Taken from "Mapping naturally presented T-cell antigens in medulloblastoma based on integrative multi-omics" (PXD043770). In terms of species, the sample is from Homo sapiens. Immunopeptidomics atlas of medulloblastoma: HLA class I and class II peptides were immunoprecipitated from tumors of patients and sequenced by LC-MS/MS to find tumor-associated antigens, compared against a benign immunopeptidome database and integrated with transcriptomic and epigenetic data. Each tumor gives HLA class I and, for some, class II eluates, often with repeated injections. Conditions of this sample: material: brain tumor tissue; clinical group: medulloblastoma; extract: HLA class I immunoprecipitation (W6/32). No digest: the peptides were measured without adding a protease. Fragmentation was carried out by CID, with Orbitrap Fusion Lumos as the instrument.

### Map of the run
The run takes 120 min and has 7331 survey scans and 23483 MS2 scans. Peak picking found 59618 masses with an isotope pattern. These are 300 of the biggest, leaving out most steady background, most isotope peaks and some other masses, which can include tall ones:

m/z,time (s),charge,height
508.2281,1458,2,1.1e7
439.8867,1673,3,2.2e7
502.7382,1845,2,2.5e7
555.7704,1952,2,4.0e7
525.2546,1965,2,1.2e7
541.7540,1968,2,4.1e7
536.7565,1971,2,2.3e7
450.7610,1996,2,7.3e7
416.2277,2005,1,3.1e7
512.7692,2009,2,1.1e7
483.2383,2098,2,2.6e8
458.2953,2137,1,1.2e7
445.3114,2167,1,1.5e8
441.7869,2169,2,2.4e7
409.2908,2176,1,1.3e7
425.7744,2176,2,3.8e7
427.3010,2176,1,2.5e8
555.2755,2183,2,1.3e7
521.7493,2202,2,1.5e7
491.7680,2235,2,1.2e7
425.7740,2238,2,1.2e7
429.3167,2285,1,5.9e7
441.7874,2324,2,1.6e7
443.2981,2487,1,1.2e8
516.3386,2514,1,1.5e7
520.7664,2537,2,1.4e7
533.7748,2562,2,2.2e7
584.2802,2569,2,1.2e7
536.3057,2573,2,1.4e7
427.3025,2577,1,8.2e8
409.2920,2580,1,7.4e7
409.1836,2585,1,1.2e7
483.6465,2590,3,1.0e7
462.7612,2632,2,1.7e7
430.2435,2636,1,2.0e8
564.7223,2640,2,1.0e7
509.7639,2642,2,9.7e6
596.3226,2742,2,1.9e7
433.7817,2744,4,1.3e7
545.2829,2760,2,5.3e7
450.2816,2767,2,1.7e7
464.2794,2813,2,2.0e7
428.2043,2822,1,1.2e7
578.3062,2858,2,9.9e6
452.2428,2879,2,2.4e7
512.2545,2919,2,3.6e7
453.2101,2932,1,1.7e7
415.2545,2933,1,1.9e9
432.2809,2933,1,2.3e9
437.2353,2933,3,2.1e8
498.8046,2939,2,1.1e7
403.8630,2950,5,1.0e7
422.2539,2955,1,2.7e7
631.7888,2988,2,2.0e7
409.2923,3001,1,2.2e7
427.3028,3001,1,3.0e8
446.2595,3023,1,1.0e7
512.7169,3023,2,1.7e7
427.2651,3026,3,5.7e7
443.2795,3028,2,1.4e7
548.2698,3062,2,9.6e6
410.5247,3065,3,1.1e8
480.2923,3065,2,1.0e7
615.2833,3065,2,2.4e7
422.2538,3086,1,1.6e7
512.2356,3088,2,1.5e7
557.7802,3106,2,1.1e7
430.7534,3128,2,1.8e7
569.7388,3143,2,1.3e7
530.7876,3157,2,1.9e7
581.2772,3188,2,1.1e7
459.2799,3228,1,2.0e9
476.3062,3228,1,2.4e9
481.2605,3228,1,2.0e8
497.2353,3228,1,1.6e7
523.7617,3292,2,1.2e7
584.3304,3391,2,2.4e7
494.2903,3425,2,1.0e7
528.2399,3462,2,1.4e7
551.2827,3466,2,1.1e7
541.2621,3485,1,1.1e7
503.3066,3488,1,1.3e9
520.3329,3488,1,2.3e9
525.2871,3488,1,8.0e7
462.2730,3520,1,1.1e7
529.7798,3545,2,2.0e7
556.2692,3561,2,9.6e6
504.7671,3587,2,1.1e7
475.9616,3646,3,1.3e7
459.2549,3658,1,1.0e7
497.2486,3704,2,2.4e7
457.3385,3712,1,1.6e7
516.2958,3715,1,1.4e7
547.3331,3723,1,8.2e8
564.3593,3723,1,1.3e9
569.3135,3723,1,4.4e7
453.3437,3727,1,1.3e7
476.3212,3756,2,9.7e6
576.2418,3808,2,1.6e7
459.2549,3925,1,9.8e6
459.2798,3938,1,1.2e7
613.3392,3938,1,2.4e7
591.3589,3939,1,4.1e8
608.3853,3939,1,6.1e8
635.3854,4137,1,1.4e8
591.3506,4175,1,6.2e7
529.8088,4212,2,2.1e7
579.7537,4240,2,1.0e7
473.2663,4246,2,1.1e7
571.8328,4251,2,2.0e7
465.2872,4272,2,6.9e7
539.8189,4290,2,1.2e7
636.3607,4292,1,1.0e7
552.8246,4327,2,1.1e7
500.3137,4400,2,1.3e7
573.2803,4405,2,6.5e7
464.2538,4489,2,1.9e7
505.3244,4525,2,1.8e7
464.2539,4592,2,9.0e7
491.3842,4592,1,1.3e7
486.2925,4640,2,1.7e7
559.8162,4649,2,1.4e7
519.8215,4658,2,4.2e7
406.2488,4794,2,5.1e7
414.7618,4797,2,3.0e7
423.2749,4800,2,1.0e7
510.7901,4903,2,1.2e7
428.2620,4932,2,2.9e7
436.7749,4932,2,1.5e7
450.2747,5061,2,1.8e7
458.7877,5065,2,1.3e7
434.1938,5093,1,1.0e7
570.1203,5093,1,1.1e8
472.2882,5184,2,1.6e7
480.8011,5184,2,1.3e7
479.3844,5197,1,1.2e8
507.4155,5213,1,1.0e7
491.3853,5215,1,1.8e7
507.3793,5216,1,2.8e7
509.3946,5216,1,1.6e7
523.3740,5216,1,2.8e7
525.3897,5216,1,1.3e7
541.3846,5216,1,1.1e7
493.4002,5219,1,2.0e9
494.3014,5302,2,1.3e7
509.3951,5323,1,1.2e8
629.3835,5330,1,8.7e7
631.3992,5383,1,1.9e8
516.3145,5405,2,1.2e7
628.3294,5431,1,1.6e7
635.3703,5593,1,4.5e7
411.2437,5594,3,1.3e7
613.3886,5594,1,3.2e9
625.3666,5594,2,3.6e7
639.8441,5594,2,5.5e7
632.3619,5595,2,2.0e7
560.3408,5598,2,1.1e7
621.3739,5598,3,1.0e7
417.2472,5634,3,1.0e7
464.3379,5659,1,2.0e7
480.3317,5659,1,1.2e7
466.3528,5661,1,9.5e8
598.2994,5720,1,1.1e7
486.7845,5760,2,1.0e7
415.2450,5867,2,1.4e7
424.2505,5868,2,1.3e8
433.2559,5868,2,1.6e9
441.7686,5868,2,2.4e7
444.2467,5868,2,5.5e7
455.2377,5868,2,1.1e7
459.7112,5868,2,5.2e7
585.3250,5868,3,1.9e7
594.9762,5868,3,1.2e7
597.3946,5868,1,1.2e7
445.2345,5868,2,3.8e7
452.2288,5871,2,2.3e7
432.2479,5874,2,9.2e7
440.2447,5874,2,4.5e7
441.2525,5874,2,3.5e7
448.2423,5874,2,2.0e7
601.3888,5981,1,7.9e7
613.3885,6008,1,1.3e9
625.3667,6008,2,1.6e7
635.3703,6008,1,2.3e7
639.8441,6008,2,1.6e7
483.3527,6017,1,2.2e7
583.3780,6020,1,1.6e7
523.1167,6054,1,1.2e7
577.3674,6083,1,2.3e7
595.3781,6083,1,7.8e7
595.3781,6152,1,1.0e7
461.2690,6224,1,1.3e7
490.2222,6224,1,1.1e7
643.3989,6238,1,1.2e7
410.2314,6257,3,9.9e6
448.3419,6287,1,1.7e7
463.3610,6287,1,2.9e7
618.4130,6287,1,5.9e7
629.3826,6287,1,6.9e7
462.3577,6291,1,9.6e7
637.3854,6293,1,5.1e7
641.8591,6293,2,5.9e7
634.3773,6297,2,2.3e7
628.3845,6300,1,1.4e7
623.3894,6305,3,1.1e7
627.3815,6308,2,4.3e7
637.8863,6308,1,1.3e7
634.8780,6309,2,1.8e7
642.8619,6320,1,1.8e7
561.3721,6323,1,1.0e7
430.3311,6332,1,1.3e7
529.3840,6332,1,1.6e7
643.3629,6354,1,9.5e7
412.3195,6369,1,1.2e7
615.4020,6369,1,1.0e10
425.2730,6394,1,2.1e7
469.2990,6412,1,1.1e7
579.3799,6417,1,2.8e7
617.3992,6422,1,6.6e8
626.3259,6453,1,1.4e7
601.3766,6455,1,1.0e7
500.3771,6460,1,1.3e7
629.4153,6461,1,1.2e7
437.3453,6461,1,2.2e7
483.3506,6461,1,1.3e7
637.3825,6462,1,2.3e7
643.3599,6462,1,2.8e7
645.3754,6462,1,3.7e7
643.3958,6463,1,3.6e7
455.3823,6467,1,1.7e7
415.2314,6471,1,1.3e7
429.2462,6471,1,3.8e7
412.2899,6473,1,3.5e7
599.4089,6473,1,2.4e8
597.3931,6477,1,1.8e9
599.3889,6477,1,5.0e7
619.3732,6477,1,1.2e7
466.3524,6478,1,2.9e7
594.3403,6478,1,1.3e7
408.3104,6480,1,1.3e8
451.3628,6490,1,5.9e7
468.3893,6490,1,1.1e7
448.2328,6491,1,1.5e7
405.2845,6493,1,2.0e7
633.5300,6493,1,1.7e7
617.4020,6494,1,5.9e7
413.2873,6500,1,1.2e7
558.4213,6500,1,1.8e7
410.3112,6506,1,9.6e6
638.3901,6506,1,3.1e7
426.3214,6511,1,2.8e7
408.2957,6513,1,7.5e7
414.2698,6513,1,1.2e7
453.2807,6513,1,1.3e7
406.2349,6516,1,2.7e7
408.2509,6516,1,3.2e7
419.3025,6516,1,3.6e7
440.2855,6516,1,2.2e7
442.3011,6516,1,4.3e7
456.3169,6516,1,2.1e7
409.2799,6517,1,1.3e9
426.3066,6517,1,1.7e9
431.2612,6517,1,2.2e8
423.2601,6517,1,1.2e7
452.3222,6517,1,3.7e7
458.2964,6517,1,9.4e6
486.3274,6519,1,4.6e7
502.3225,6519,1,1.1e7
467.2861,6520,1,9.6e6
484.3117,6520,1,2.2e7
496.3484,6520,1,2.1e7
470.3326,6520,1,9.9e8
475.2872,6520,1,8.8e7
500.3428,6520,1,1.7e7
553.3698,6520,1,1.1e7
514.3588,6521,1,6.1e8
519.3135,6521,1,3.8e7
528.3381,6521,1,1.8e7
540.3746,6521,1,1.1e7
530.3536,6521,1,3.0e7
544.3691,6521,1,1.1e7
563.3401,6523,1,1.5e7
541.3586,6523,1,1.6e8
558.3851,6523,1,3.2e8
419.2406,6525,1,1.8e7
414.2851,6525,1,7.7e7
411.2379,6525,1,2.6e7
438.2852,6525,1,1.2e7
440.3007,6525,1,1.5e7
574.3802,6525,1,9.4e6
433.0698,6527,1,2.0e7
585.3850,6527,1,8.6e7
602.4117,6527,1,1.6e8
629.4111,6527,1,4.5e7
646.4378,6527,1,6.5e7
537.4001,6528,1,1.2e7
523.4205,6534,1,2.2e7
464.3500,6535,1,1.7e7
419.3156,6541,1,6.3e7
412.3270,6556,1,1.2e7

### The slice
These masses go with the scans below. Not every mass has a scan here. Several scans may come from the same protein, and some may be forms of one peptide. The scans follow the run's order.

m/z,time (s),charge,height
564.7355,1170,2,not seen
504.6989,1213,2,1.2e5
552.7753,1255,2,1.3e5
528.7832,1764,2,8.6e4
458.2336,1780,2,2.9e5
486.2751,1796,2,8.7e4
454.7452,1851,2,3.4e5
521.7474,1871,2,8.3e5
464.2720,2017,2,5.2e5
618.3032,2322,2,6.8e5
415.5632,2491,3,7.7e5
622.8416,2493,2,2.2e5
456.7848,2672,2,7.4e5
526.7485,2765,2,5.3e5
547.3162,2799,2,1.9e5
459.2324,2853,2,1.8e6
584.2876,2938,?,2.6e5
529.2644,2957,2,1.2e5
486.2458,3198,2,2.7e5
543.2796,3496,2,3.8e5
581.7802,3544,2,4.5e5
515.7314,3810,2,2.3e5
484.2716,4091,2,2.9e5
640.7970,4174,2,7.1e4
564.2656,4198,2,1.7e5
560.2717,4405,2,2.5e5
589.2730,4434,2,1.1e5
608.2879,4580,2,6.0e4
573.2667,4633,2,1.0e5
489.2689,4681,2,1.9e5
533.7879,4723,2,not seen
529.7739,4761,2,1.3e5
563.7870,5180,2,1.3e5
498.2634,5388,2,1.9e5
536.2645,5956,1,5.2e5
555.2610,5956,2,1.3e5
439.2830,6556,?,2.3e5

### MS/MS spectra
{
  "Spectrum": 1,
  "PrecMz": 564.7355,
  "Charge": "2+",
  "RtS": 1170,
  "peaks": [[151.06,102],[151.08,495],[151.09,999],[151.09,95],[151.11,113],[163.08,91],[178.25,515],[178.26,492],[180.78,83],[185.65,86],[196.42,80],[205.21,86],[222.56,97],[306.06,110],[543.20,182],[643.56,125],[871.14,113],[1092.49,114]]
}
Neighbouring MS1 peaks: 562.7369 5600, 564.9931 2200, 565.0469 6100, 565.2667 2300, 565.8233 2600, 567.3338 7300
Best hit: no peptide assigned

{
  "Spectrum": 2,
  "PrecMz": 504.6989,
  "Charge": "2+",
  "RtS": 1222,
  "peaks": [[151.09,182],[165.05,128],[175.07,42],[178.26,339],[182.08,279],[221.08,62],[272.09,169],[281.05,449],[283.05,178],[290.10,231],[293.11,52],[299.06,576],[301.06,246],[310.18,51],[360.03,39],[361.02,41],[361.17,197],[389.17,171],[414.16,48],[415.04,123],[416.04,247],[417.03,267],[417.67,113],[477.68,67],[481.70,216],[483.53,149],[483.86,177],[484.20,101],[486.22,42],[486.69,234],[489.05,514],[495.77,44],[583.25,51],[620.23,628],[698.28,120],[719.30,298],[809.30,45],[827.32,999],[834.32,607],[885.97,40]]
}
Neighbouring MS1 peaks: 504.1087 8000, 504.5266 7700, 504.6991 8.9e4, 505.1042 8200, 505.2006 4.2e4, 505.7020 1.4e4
Best hit: SSDVGHDEY
Confidence in the match: 0.99
Lower-ranked matches: n/a
From: Spectrin beta chain, non-erythrocytic 1 (SPTBN1, Q01082)
Fragment assignments: y1 182.08, y5 620.23, y6 719.30, y7 834.32, y7++ 417.67, b2 175.07, b3 290.10, b4 389.17, b6 583.25, b7 698.28, b8 827.32, b8++ 414.16, y2-H2O 293.11, b3-H2O 272.09, b8-H2O 809.30, a4 361.17

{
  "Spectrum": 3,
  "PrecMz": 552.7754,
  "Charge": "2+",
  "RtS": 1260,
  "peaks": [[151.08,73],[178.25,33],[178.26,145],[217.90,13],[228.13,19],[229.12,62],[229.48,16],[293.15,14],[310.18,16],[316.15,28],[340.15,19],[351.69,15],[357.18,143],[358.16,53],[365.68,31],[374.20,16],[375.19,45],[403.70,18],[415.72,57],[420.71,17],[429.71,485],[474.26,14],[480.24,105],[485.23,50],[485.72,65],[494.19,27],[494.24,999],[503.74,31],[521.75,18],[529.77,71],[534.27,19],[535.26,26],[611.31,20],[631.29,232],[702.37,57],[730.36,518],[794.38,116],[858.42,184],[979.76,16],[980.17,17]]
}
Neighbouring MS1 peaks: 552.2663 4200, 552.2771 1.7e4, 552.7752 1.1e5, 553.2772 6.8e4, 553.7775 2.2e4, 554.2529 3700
Best hit: SRYSHVQEV
Confidence in the match: 0.99
Lower-ranked matches: n/a
From: Ubiquitin carboxyl-terminal hydrolase 9X (USP9X, Q93008) (or a close relative)
Fragment assignments: y3 375.19, y4 474.26, y5 611.31, b4 494.24, b5 631.29, b5++ 316.15, b6 730.36, b6++ 365.68, b7 858.42, b7++ 429.71, y2-H2O 229.12, y3-H2O 357.18, y3-NH3 358.16, b7-H2O++ 420.71, b8-H2O++ 485.23, b8-NH3++ 485.72, a6 702.37, internal-VQ 228.13

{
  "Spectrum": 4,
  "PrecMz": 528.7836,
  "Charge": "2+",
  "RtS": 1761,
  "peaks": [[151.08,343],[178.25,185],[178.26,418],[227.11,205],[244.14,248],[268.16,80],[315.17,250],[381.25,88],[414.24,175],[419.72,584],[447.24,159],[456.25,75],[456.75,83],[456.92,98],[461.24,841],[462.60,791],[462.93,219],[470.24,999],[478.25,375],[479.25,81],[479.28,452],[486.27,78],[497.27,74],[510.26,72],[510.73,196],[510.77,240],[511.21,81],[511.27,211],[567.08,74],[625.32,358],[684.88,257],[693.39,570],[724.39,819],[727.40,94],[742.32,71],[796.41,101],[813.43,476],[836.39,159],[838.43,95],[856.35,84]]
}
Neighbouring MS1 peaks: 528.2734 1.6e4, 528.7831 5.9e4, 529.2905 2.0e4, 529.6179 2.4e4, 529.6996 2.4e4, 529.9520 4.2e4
Best hit: SRPHFVNTV
Confidence in the match: 0.99
Lower-ranked matches: n/a
From: Kelch domain-containing protein 8B (KLHDC8B, Q8IXV7)
Fragment assignments: y7 813.43, b2 244.14, b4 478.25, b5 625.32, b6 724.39, b7 838.43, b7++ 419.72, b8++ 470.24, y3-H2O 315.17, y4-H2O 414.24, b2-NH3 227.11, b8-H2O++ 461.24

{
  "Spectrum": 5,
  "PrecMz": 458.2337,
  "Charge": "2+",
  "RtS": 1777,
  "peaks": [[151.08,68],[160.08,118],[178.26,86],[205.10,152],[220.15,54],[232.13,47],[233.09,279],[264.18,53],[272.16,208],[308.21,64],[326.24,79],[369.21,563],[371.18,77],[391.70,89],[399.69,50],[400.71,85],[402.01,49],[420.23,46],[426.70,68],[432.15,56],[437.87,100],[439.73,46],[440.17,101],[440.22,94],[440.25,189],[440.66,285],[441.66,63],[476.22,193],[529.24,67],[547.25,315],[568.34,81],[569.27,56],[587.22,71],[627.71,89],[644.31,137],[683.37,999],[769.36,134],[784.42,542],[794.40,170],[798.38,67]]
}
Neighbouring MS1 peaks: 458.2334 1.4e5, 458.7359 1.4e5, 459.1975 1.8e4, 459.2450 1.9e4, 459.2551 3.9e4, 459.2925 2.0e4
Best hit: MTDKAPPGV
Confidence in the match: 0.99
Lower-ranked matches: n/a
From: Calcium/calmodulin-dependent protein kinase II inhibitor 1 (CAMK2N1, Q7Z7J9)
Fragment assignments: y3 272.16, y4 369.21, y5 440.25, y6 568.34, y7 683.37, y8 784.42, b2 233.09, b4 476.22, b5 547.25, b6 644.31, b7++ 371.18, b8 798.38, b8++ 399.69, b5-H2O 529.24, a2 205.10

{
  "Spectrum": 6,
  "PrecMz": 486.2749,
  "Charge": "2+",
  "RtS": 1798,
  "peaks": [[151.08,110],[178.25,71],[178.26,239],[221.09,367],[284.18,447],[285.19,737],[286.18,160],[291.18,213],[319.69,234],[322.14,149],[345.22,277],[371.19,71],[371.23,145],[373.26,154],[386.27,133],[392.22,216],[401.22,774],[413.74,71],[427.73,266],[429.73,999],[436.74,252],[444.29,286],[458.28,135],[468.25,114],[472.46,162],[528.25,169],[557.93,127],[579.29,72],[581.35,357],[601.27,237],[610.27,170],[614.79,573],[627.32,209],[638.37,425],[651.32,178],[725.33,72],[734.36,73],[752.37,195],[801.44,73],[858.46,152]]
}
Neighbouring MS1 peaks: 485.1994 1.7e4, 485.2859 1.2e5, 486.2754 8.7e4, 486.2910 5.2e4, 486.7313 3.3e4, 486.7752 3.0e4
Best hit: IGYGHVRAV
Confidence in the match: 0.99
Lower-ranked matches: n/a
From: Ubiquitin carboxyl-terminal hydrolase 9X (USP9X, Q93008) (or a close relative)
Fragment assignments: y3 345.22, y4 444.29, y5 581.35, y5++ 291.18, y6 638.37, y6++ 319.69, y7 801.44, y7++ 401.22, y8 858.46, y8++ 429.73, b5 528.25, b6 627.32, b7++ 392.22, b8++ 427.73, internal-GY 221.09

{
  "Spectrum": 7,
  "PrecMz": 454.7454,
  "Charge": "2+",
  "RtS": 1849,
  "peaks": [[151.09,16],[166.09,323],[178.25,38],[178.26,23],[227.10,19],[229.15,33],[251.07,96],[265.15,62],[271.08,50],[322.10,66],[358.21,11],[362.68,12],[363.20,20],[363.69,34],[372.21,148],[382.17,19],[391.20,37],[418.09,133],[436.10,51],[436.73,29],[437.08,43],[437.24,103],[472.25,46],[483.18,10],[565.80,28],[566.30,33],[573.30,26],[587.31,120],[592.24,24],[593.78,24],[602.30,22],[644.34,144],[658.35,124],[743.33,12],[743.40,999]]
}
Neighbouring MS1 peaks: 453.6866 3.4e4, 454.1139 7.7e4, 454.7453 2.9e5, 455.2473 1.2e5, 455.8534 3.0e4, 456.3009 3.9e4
Best hit: KTNGATAVF
Confidence in the match: 0.99
Lower-ranked matches: n/a
From: Muscleblind-like protein 1 (MBNL1, Q9NR56)
Fragment assignments: y1 166.09, y2 265.15, y4 437.24, b5 472.25, b6 573.30, b7 644.34, b8 743.40, b8++ 372.21, b8-H2O++ 363.20, b8-NH3++ 363.69

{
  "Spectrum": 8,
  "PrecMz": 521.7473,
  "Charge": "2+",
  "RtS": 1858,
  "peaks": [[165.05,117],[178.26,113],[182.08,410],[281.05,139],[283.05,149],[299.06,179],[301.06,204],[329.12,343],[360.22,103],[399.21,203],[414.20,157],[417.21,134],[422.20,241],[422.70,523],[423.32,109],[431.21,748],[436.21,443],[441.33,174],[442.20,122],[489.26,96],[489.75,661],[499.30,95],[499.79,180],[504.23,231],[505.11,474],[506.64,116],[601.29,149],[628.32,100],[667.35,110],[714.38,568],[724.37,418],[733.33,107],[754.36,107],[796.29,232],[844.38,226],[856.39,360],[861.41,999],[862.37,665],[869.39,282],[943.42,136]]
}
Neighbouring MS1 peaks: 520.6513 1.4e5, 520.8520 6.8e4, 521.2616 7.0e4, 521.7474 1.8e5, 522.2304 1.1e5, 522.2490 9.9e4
Best hit: VSDKGNLM[Oxidation]Y
Confidence in the match: 0.99
Lower-ranked matches: n/a
From: Glutamate receptor ionotropic, NMDA 2A (GRIN2A, Q12879)
Fragment assignments: y1 182.08, y2 329.12, y3 442.20, y7 856.39, y8 943.42, b6 601.29, b7 714.38, b8 861.41, b8++ 431.21, b8-NH3 844.38, b8-H2O++ 422.20, b8-NH3++ 422.70, prec-CH4SO++ 489.75
Further peaks fit a co-eluting peptide: SSDDSKLEY (2+), giving b7 733.33, y6 754.36, b8 862.37, y7 869.39

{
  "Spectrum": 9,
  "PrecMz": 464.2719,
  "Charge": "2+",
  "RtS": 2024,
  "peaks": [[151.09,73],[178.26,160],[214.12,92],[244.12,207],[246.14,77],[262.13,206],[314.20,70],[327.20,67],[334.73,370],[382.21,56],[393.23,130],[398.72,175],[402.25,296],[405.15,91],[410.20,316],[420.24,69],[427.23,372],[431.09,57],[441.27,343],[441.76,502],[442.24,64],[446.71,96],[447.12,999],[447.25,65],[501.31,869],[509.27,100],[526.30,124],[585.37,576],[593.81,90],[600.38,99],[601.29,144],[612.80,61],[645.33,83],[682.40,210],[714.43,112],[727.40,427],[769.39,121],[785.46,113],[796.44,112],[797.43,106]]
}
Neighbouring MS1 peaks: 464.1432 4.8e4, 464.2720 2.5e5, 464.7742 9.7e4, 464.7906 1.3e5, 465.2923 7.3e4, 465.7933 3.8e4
Best hit: AAANVVRNI
Confidence in the match: 0.99
Lower-ranked matches: n/a
From: Proteasome subunit beta type-9 (PSMB9, P28065)
Fragment assignments: y2 246.14, y3 402.25, y4 501.31, y5 600.38, y6 714.43, y7 785.46, y7++ 393.23, b3 214.12, b5 427.23, b6 526.30, b7 682.40, b8 796.44, b8++ 398.72, y8-NH3++ 420.24, b5-NH3 410.20, b6-NH3 509.27

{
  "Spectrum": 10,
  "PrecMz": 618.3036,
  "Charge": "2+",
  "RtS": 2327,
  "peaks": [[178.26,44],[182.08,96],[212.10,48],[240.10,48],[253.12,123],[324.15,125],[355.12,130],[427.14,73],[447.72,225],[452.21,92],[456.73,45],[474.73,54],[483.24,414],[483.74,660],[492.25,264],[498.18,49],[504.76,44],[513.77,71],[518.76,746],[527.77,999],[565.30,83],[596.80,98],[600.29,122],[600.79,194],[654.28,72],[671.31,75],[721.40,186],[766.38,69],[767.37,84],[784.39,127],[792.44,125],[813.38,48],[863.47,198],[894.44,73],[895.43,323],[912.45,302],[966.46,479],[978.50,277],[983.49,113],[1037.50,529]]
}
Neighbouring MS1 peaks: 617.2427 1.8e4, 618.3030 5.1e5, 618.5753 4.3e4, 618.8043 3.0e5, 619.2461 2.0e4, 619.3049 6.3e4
Best hit: QEDAARLQAAY
Confidence in the match: 0.99
Lower-ranked matches: n/a
From: Spectrin beta chain, non-erythrocytic 1 (SPTBN1, Q01082)
Fragment assignments: y1 182.08, y2 253.12, y3 324.15, y4 452.21, y5 565.30, y6 721.40, y7 792.44, y8 863.47, y9 978.50, b6 671.31, b7 784.39, b8 912.45, b8++ 456.73, b9 983.49, b9++ 492.25, b10++ 527.77, b2-H2O 240.10, b3-H2O 355.12, b4-NH3 427.14, b5-NH3 498.18, b6-NH3 654.28, b7-H2O 766.38, b7-NH3 767.37, b8-H2O 894.44, b8-NH3 895.43, b8-H2O++ 447.72, b9-NH3 966.46, b9-H2O++ 483.24, b9-NH3++ 483.74, b10-NH3 1037.50, b10-H2O++ 518.76

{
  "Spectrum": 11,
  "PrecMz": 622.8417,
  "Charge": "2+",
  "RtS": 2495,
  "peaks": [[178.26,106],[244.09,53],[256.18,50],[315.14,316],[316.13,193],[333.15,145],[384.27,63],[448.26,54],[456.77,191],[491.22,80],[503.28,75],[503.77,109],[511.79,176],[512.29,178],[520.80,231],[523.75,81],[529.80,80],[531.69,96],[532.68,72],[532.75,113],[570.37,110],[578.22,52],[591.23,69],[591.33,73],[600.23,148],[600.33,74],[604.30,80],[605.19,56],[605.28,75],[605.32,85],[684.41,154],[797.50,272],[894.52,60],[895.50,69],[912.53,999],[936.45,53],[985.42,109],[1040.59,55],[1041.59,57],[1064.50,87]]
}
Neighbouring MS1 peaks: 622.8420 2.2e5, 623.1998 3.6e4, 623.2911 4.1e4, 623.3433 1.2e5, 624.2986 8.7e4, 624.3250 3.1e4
Best hit: RVKSVNLDQW
Confidence in the match: 0.99
Lower-ranked matches: n/a
From: Stromal membrane-associated protein 1 (SMAP1, Q8IYB5) (or a close relative)
Fragment assignments: y2 333.15, b2 256.18, b3 384.27, b5 570.37, b6 684.41, b7 797.50, b8 912.53, b8++ 456.77, b9 1040.59, b9++ 520.80, y2-H2O 315.14, y2-NH3 316.13, b8-H2O 894.52, b8-NH3 895.50, b8-NH3++ 448.26, b9-H2O++ 511.79, b9-NH3++ 512.29, internal-DQ 244.09, b9 M+1 1041.59

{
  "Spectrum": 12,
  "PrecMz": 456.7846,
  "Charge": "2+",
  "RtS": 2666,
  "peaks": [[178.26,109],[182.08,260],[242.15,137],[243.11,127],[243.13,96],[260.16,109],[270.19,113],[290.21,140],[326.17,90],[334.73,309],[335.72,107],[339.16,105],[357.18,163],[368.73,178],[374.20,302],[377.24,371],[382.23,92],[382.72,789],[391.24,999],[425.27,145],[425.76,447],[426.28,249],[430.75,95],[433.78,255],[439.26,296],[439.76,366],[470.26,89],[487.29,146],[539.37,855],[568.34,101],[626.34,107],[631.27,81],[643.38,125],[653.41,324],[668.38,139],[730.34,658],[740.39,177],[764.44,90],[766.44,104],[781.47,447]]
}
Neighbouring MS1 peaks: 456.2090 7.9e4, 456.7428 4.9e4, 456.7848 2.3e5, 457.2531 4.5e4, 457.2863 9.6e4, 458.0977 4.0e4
Best hit: IRGVINQL
Confidence in the match: 0.99
Lower-ranked matches: n/a
From: Cytoplasmic dynein 2 light intermediate chain 1 (DYNC2LI1, Q8TCX1)
Fragment assignments: y2 260.16, y3 374.20, y4 487.29, y6 643.38, b2 270.19, b4 426.28, b5 539.37, b6 653.41, b7 781.47, b7++ 391.24, y2-H2O 242.15, y2-NH3 243.13, y3-NH3 357.18, y4-NH3 470.26, b7-NH3 764.44, b7-H2O++ 382.23, b7-NH3++ 382.72, internal-NQ 243.11

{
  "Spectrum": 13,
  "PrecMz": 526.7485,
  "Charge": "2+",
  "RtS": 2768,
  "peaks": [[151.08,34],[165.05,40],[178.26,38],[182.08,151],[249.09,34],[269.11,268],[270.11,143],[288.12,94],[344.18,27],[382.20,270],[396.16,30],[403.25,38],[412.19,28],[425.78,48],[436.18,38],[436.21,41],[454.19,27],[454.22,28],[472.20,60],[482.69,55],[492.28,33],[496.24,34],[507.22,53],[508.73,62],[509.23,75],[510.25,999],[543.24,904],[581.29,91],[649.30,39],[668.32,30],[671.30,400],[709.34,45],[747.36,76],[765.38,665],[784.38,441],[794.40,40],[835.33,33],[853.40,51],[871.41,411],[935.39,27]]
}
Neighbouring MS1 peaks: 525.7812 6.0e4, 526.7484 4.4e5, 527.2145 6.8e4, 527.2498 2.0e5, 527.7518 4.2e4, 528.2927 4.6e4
Best hit: ASEPSAQLSY
Confidence in the match: 0.99
Lower-ranked matches: n/a
From: Exocyst complex component 4 (EXOC4, Q96A65)
Fragment assignments: y1 182.08, y2 269.11, y3 382.20, y4 510.25, y5 581.29, y6 668.32, y7 765.38, b3 288.12, b5 472.20, b6 543.24, b7 671.30, b8 784.38, b9 871.41, y7-H2O 747.36, b3-H2O 270.11, b5-H2O 454.19, b9-H2O 853.40

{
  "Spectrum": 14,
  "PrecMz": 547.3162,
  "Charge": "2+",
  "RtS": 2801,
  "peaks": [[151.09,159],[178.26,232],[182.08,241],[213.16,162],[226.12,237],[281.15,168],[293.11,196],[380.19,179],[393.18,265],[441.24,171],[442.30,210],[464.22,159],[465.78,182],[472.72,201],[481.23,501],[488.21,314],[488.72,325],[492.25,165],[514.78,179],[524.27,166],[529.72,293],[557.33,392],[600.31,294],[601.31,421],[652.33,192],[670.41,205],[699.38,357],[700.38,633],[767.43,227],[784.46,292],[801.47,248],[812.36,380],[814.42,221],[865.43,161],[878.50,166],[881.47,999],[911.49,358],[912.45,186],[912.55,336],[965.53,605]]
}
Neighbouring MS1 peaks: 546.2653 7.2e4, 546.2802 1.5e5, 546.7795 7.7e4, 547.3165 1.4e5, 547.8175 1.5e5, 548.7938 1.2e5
Best hit: KSLLDLNKY
Confidence in the match: 0.99
Lower-ranked matches: n/a
From: Krueppel-like factor 9 (KLF9, Q13886)
Fragment assignments: y1 182.08, y5 652.33, y7 878.50, y8 965.53, b4 442.30, b5 557.33, b6 670.41, b7 784.46, b8 912.55, b7-NH3 767.43

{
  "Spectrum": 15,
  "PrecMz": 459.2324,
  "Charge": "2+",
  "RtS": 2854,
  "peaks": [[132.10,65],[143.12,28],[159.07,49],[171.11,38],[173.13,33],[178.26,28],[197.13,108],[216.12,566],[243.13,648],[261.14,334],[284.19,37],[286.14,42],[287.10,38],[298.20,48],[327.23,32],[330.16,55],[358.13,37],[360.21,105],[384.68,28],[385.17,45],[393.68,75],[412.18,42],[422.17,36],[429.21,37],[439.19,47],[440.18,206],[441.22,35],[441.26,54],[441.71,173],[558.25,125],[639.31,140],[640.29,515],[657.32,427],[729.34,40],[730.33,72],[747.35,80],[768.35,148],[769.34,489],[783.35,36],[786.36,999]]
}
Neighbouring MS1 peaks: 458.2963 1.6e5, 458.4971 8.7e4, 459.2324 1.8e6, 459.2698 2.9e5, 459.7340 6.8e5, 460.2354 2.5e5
Best hit: AVDGNTVEL
Confidence in the match: 0.99
Lower-ranked matches: n/a
From: Heterogeneous nuclear ribonucleoprotein A0 (HNRNPA0, Q13151)
Fragment assignments: y1 132.10, y2 261.14, y3 360.21, y7 747.35, b2 171.11, b3 286.14, b6 558.25, b7 657.32, b8 786.36, y2-H2O 243.13, y7-H2O 729.34, y7-NH3 730.33, b5-H2O 439.19, b5-NH3 440.18, b7-H2O 639.31, b7-NH3 640.29, b8-H2O 768.35, b8-NH3 769.34, a2 143.12, internal-DGN 287.10, internal-TVE 330.16

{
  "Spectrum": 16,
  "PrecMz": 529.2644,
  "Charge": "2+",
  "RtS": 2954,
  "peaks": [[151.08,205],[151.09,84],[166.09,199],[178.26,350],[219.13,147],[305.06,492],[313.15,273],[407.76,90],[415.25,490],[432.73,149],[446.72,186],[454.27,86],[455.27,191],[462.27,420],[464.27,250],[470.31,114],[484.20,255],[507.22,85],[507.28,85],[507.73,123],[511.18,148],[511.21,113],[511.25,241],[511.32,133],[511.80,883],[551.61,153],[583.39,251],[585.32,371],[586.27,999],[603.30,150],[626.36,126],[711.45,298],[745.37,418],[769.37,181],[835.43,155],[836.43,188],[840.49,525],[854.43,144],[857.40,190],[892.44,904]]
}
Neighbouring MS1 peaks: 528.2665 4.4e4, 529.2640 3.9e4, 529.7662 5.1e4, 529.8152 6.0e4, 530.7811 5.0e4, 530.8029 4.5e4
Best hit: ISKTDEAFF
Confidence in the match: 0.90
Lower-ranked matches: n/a
From: HEAT repeat-containing protein 1 (HEATR1, Q9H583)
Fragment assignments: y1 166.09, y2 313.15, y7 857.40, b7 745.37, b8 892.44, b8++ 446.72

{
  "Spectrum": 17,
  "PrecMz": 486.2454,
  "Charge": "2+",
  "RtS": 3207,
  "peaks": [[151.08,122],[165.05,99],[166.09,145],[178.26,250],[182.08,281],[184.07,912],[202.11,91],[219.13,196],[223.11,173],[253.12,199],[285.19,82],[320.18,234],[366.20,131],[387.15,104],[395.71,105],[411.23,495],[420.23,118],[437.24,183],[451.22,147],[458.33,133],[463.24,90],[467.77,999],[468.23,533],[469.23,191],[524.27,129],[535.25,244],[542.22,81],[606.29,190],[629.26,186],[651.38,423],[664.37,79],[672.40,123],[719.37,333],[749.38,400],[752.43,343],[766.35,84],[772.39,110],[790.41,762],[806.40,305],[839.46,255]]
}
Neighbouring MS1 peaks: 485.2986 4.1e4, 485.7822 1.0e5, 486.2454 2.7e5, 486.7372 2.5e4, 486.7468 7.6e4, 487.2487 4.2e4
Best hit: FTQASALAY
Confidence in the match: 0.99
Lower-ranked matches: n/a
From: Zinc finger and BTB domain-containing protein 40 (ZBTB40, Q9NUA8)
Fragment assignments: y1 182.08, y2 253.12, y3 366.20, y4 437.24, y5 524.27, b5 535.25, b6 606.29, b7 719.37, b8 790.41, y8-H2O 806.40, b8-H2O 772.39

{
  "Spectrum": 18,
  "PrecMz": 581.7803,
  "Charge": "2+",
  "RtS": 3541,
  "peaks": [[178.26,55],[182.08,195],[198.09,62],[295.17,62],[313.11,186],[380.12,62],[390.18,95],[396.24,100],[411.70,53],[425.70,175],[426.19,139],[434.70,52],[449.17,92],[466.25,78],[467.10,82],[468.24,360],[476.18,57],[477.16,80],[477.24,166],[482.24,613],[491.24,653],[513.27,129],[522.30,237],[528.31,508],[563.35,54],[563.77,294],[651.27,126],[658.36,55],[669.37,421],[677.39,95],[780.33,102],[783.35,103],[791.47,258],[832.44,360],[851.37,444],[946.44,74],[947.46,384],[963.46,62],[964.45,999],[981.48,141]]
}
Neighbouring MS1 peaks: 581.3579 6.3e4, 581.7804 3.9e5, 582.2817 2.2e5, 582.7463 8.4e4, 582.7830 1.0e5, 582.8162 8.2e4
Best hit: QSDYFRALY
Confidence in the match: 0.99
Lower-ranked matches: n/a
From: Kelch-like protein 42 (KLHL42, Q9P2K6)
Fragment assignments: y1 182.08, y2 295.17, y4 522.30, y5 669.37, y6 832.44, y7 947.46, b7++ 434.70, b8 981.48, b8++ 491.24, b2-H2O 198.09, b3-H2O 313.11, b4-H2O 476.18, b4-NH3 477.16, b6-NH3 780.33, b6-H2O++ 390.18, b7-NH3 851.37, b7-H2O++ 425.70, b7-NH3++ 426.19, b8-H2O 963.46, b8-NH3 964.45, b8-H2O++ 482.24

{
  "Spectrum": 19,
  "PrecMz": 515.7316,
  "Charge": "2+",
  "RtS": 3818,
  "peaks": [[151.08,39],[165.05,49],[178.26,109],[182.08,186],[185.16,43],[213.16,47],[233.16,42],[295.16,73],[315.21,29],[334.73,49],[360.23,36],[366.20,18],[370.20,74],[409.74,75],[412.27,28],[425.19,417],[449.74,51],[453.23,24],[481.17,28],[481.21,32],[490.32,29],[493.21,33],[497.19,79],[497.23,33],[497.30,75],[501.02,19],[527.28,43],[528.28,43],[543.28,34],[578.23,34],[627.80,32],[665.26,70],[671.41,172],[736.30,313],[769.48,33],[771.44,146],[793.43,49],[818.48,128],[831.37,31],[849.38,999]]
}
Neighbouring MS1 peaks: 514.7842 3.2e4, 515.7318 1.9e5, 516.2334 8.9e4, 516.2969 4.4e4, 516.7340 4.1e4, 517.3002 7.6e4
Best hit: FM[Oxidation]DPASALY
Confidence in the match: 0.99
Lower-ranked matches: n/a
From: Proteasome subunit beta type-4 (PSMB4, P28070)
Fragment assignments: y1 182.08, y2 295.16, y3 366.20, y4 453.23, b5 578.23, b6 665.26, b7 736.30, b8 849.38, b8-H2O 831.37

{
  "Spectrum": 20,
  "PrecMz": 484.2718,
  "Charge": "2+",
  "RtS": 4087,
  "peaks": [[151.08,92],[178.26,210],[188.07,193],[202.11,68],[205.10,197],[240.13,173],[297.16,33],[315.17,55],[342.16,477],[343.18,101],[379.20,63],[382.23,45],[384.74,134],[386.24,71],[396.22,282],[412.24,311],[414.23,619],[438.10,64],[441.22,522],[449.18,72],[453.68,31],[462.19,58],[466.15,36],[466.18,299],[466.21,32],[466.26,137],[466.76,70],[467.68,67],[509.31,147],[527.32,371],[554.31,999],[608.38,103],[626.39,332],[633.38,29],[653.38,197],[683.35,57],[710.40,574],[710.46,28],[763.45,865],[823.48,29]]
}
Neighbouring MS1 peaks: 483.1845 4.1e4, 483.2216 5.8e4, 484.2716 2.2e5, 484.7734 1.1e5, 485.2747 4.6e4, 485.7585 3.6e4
Best hit: GSLGVLVHW
Confidence in the match: 0.99
Lower-ranked matches: n/a
From: ATP-dependent (S)-NAD(P)H-hydrate dehydratase (NAXD, Q8IW45)
Fragment assignments: y1 205.10, y2 342.16, y3 441.22, y4 554.31, y5 653.38, y6 710.40, y7 823.48, y7++ 412.24, b4 315.17, b5 414.23, b6 527.32, b7 626.39, b8 763.45, b8++ 382.23, b3-H2O 240.13, b4-H2O 297.16, b5-H2O 396.22, b6-H2O 509.31, b7-H2O 608.38, a5 386.24

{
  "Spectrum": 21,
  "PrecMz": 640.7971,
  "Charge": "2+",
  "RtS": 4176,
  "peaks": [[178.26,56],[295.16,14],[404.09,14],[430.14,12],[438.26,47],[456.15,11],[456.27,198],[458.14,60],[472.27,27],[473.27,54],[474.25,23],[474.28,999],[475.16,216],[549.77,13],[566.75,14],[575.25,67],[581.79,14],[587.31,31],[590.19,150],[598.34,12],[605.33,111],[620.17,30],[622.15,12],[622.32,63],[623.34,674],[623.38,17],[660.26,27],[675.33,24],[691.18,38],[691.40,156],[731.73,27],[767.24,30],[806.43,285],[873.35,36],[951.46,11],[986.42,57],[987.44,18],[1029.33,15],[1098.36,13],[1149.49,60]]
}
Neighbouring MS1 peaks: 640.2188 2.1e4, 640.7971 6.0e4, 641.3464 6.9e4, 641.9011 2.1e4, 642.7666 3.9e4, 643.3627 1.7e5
Best hit: no peptide assigned

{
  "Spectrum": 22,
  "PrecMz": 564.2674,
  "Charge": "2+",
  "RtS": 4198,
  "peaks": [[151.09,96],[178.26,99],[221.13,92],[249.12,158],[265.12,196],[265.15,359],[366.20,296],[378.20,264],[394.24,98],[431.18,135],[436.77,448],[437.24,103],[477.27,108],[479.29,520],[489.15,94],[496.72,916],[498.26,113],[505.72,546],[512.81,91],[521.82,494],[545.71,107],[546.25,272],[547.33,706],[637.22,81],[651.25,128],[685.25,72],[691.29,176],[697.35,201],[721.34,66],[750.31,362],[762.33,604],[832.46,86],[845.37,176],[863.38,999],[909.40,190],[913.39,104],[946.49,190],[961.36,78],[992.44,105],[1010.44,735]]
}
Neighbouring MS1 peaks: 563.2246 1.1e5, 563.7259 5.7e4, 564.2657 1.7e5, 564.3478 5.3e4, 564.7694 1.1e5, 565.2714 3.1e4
Best hit: TVDDPYATFV
Confidence in the match: 0.99
Lower-ranked matches: n/a
From: Cofilin-1 (CFL1, P23528)
Fragment assignments: y2 265.15, y3 366.20, y4 437.24, y6 697.35, b4 431.18, b6 691.29, b7 762.33, b8 863.38, b9 1010.44, y8-H2O 909.40, b8-H2O 845.37, b9-H2O 992.44

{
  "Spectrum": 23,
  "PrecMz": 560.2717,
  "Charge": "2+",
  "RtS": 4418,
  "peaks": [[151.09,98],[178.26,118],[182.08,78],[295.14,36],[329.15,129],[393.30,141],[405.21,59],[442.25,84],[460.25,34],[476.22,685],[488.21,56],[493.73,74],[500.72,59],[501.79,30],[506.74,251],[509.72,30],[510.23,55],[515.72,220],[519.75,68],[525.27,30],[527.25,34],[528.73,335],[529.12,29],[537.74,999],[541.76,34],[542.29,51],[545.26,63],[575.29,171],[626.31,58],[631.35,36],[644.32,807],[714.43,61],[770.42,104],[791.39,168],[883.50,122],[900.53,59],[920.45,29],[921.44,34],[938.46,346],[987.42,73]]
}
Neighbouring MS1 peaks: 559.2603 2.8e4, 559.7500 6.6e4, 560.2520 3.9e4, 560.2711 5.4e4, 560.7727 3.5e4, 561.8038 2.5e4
Best hit: VTETNVFFY
Confidence in the match: 0.99
Lower-ranked matches: n/a
From: Protein transport protein Sec24C (SEC24C, P53992)
Fragment assignments: y1 182.08, y2 329.15, y3 476.22, y4 575.29, b5 545.26, b6 644.32, b7 791.39, b8 938.46, b5-H2O 527.25, b6-H2O 626.31, b8-H2O 920.45, b8-NH3 921.44, internal-FF 295.14

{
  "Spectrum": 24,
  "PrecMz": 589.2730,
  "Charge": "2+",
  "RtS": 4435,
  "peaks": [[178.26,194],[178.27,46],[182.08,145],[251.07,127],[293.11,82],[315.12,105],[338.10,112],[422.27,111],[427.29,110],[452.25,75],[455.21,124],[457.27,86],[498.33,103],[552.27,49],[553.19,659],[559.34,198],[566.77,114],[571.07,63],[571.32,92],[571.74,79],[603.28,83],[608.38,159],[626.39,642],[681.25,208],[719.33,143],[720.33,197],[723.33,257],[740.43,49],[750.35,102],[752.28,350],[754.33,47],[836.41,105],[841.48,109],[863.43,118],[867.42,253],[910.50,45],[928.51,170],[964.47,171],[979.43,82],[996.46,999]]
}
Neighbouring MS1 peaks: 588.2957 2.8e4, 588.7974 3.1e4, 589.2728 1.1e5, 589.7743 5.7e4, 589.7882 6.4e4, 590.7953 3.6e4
Best hit: [Gln->pyro-Glu]-QTELGNQLEY
Confidence in the match: 0.99
Lower-ranked matches: n/a
From: Serine/threonine-protein kinase TAO2 (TAOK2, Q9UL54)
Fragment assignments: y1 182.08, y4 552.27, y6 723.33, y7 836.41, b4 455.21, b7 754.33, b8 867.42, b9 996.46, y2-H2O 293.11, b9-NH3 979.43

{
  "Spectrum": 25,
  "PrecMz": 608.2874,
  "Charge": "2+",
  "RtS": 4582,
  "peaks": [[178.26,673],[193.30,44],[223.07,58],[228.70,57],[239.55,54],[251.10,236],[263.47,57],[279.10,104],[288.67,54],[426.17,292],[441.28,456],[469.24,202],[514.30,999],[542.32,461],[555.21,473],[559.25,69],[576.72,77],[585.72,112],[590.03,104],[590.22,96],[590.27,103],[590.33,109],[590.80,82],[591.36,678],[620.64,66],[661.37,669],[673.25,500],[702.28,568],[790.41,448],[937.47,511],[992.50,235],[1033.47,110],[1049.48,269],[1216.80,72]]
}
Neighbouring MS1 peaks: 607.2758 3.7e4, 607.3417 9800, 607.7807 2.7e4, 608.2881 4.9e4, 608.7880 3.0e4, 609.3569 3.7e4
Best hit: DYFEFPREL
Confidence in the match: 0.99
Lower-ranked matches: n/a
From: Ubiquitin carboxyl-terminal hydrolase 9X (USP9X, Q93008) (or a close relative)
Fragment assignments: y4 514.30, y5 661.37, y6 790.41, y7 937.47, y7++ 469.24, b2 279.10, b3 426.17, b4 555.21, b5 702.28, a2 251.10

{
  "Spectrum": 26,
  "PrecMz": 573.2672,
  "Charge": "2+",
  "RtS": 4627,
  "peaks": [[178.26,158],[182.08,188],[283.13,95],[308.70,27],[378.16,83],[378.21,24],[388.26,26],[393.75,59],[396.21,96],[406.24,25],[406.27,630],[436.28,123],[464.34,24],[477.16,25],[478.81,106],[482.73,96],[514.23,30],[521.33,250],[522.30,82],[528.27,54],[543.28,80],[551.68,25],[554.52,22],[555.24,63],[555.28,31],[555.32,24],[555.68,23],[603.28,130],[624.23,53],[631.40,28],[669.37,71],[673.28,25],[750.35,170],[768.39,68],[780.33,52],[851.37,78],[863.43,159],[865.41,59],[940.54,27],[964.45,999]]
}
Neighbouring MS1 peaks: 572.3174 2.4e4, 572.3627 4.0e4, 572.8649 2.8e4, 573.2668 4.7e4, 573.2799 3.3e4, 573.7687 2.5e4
Relative to scan 18, this peptide measures about 17.03 Da lighter. Shared peaks include that scan's y1, y4 and y5. Moved by the same mass, divided by the ion's charge: scan 18's b8 to 964.45, b8++ to 482.73.
Best hit: [Gln->pyro-Glu]-QSDYFRALY
Confidence in the match: 0.99
Lower-ranked matches: n/a
From: Kelch-like protein 42 (KLHL42, Q9P2K6)
Fragment assignments: y1 182.08, y4 522.30, y5 669.37, b4 477.16, b5 624.23, b6 780.33, b7 851.37, b8 964.45, b8++ 482.73
Further peaks fit a co-eluting peptide: YVDPQFLTY (2+), giving y2 283.13, b3 378.16, y3 396.21, y4 543.28, b5 603.28, b6 750.35, y6 768.39, b7 863.43

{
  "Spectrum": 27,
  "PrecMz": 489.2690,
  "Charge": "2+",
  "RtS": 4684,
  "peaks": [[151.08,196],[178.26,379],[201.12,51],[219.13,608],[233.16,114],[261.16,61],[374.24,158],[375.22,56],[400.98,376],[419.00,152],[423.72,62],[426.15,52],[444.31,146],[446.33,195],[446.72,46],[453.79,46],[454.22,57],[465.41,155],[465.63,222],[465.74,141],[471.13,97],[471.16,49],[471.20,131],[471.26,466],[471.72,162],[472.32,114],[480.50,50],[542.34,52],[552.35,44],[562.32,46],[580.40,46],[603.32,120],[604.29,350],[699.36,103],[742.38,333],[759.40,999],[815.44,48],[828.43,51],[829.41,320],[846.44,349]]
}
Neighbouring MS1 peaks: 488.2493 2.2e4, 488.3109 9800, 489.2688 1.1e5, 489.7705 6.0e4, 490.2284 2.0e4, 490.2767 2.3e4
Best hit: FLIDNGVSL
Confidence in the match: 0.99
Lower-ranked matches: n/a
From: Probable RNA-binding protein 19 (RBM19, Q9Y4C8)
Fragment assignments: y2 219.13, y4 375.22, y6 604.29, b2 261.16, b3 374.24, b5 603.32, b7 759.40, b8 846.44, y2-H2O 201.12, y7-H2O 699.36, b4-H2O 471.26, b7-NH3 742.38, b8-H2O 828.43, b8-NH3 829.41, a2 233.16

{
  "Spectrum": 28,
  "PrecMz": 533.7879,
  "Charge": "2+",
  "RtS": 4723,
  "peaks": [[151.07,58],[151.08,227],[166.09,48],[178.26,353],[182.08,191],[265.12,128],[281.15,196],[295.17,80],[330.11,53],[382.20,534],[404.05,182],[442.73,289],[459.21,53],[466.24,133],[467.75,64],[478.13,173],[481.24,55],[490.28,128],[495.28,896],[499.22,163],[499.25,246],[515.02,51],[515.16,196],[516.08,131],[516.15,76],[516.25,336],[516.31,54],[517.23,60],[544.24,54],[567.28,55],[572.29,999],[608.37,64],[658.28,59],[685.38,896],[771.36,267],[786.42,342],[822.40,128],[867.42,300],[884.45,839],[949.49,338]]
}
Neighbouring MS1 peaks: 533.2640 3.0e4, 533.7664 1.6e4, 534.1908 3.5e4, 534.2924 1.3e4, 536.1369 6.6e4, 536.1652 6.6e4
Best hit: LTDEILTYV
Confidence in the match: 0.99
Lower-ranked matches: n/a
From: Aryl hydrocarbon receptor (AHR, P35869)
Fragment assignments: y2 281.15, y3 382.20, y4 495.28, y5 608.37, b4 459.21, b5 572.29, b6 685.38, b7 786.42, b8 949.49, internal-TY 265.12

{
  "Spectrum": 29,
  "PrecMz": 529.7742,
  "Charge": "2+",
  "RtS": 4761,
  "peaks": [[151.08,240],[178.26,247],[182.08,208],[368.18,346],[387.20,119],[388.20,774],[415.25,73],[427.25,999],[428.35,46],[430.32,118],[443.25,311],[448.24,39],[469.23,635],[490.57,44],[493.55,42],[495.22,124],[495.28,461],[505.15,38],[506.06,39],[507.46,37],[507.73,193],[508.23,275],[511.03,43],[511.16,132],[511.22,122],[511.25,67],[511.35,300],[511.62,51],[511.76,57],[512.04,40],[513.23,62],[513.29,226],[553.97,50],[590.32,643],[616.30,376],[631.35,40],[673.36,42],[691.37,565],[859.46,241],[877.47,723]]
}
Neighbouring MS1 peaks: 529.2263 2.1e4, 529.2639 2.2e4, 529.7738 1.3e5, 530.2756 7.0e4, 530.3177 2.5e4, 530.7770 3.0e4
Best hit: LTDIFTSVY
Confidence in the match: 0.99
Lower-ranked matches: n/a
From: PR domain zinc finger protein 8 (PRDM8, Q9NQV8)
Fragment assignments: y1 182.08, y3 368.18, y4 469.23, y5 616.30, b4 443.25, b5 590.32, b6 691.37, b8 877.47, b6-H2O 673.36, b8-H2O 859.46, a4 415.25

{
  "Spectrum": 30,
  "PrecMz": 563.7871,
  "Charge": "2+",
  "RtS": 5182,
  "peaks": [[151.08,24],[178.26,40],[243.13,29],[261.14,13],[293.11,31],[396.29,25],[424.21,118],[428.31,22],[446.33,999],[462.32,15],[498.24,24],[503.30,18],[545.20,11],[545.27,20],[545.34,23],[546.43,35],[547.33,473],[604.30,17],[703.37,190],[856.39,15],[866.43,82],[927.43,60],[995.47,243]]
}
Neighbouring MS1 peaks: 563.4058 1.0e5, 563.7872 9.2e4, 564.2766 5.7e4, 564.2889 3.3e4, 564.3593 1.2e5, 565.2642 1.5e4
Best hit: VLFEDVYEL
Confidence in the match: 0.99
Lower-ranked matches: n/a
From: Peripheral plasma membrane protein CASK (CASK, O14936)
Fragment assignments: y2 261.14, y3 424.21, b5 604.30, b6 703.37, b7 866.43, b8 995.47, y2-H2O 243.13

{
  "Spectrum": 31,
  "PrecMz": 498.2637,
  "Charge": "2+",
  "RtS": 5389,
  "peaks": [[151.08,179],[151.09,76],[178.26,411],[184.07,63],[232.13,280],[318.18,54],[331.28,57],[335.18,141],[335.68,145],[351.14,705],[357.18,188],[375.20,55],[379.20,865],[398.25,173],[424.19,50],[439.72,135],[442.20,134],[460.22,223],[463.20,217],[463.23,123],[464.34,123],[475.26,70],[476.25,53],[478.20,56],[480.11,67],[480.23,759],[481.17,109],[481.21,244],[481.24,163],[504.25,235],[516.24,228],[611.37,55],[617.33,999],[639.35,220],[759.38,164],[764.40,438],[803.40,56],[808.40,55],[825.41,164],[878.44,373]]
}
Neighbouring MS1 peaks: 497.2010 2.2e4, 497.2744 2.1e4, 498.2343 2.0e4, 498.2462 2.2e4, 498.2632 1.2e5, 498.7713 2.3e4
Best hit: AVADFLFNV
Confidence in the match: 0.98
Lower-ranked matches: n/a
From: Chemerin-like receptor 1 (CMKLR1, Q99788)
Fragment assignments: y2 232.13, y3 379.20, y5 639.35, y7 825.41, b4 357.18, b5 504.25, b6 617.33, b7 764.40, b8 878.44, y4-NH3 475.26, a5 476.25, internal-LFN 375.20

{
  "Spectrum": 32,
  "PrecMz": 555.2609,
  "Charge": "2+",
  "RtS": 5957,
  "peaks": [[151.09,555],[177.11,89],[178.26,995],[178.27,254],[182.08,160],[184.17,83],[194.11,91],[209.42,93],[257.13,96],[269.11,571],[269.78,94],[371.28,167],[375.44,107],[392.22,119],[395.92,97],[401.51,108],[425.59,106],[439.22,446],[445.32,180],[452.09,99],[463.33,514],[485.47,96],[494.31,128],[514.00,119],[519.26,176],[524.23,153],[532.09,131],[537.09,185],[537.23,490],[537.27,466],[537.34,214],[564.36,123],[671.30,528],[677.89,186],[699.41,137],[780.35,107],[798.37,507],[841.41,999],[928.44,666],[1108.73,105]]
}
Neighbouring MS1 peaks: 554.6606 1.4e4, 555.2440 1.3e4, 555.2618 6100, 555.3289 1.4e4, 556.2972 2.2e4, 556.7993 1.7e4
Best hit: [Gln->pyro-Glu]-QSLPDFGISY
Confidence in the match: 0.99
Lower-ranked matches: n/a
From: Fermitin family homolog 3 (FERMT3, Q86UX7)
Fragment assignments: y1 182.08, y2 269.11, y4 439.22, y7 798.37, b5 524.23, b6 671.30, b8 841.41, b9 928.44, y7-H2O 780.35

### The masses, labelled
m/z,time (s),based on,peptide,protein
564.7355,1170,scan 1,no label,-
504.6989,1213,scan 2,SSDVGHDEY,SPTBN1
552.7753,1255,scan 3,SRYSHVQEV,USP9X (or a close relative)
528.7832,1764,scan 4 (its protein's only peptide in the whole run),SRPHFVNTV,KLHDC8B (rests on one peptide)
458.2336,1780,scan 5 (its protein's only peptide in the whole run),MTDKAPPGV,CAMK2N1 (rests on one peptide)
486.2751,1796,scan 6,IGYGHVRAV,USP9X (or a close relative)
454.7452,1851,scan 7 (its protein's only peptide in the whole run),KTNGATAVF,MBNL1 (rests on one peptide)
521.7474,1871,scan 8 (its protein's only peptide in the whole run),VSDKGNLM[Oxidation]Y,GRIN2A (rests on one peptide)
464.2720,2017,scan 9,AAANVVRNI,PSMB9
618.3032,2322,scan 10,QEDAARLQAAY,SPTBN1
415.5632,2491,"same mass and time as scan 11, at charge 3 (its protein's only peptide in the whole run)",RVKSVNLDQW,SMAP1 (or a close relative) (rests on one peptide)
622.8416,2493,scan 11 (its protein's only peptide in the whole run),RVKSVNLDQW,SMAP1 (or a close relative) (rests on one peptide)
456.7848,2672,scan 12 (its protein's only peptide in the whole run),IRGVINQL,DYNC2LI1 (rests on one peptide)
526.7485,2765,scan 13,ASEPSAQLSY,EXOC4
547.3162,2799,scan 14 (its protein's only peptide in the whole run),KSLLDLNKY,KLF9 (rests on one peptide)
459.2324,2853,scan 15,AVDGNTVEL,HNRNPA0
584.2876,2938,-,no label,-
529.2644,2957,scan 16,ISKTDEAFF,HEATR1
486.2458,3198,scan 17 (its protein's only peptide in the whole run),FTQASALAY,ZBTB40 (rests on one peptide)
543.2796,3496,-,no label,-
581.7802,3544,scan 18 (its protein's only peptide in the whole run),QSDYFRALY,KLHL42 (rests on one peptide)
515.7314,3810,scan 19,FM[Oxidation]DPASALY,PSMB4
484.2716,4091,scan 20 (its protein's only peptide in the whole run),GSLGVLVHW,NAXD (rests on one peptide)
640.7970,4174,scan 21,no label,-
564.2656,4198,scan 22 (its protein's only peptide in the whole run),TVDDPYATFV,CFL1 (rests on one peptide)
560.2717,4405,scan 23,VTETNVFFY,SEC24C
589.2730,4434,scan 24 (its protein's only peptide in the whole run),[Gln->pyro-Glu]-QTELGNQLEY,TAOK2 (rests on one peptide)
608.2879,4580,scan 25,DYFEFPREL,USP9X (or a close relative)
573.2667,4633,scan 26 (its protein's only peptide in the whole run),[Gln->pyro-Glu]-QSDYFRALY,KLHL42 (rests on one peptide)
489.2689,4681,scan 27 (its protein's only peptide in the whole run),FLIDNGVSL,RBM19 (rests on one peptide)
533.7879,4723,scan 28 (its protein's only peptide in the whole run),LTDEILTYV,AHR (rests on one peptide)
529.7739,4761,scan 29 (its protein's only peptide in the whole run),LTDIFTSVY,PRDM8 (rests on one peptide)
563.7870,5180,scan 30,VLFEDVYEL,CASK
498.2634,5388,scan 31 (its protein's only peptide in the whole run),AVADFLFNV,CMKLR1 (rests on one peptide)
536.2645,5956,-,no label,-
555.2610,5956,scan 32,[Gln->pyro-Glu]-QSLPDFGISY,FERMT3
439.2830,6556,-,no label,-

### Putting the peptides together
- Scans 2 and 10: 2 peptides of Spectrin beta chain, non-erythrocytic 1 (SPTBN1, Q01082). These scans cover residues 769-777 and 1864-1874 of its 2364 residues.
- Scans 3, 6 and 25: 3 peptides of Ubiquitin carboxyl-terminal hydrolase 9X (USP9X, Q93008). These scans cover residues 646-654, 1162-1170 and 1814-1822 of its 2554 residues. Each could also come from a close relative.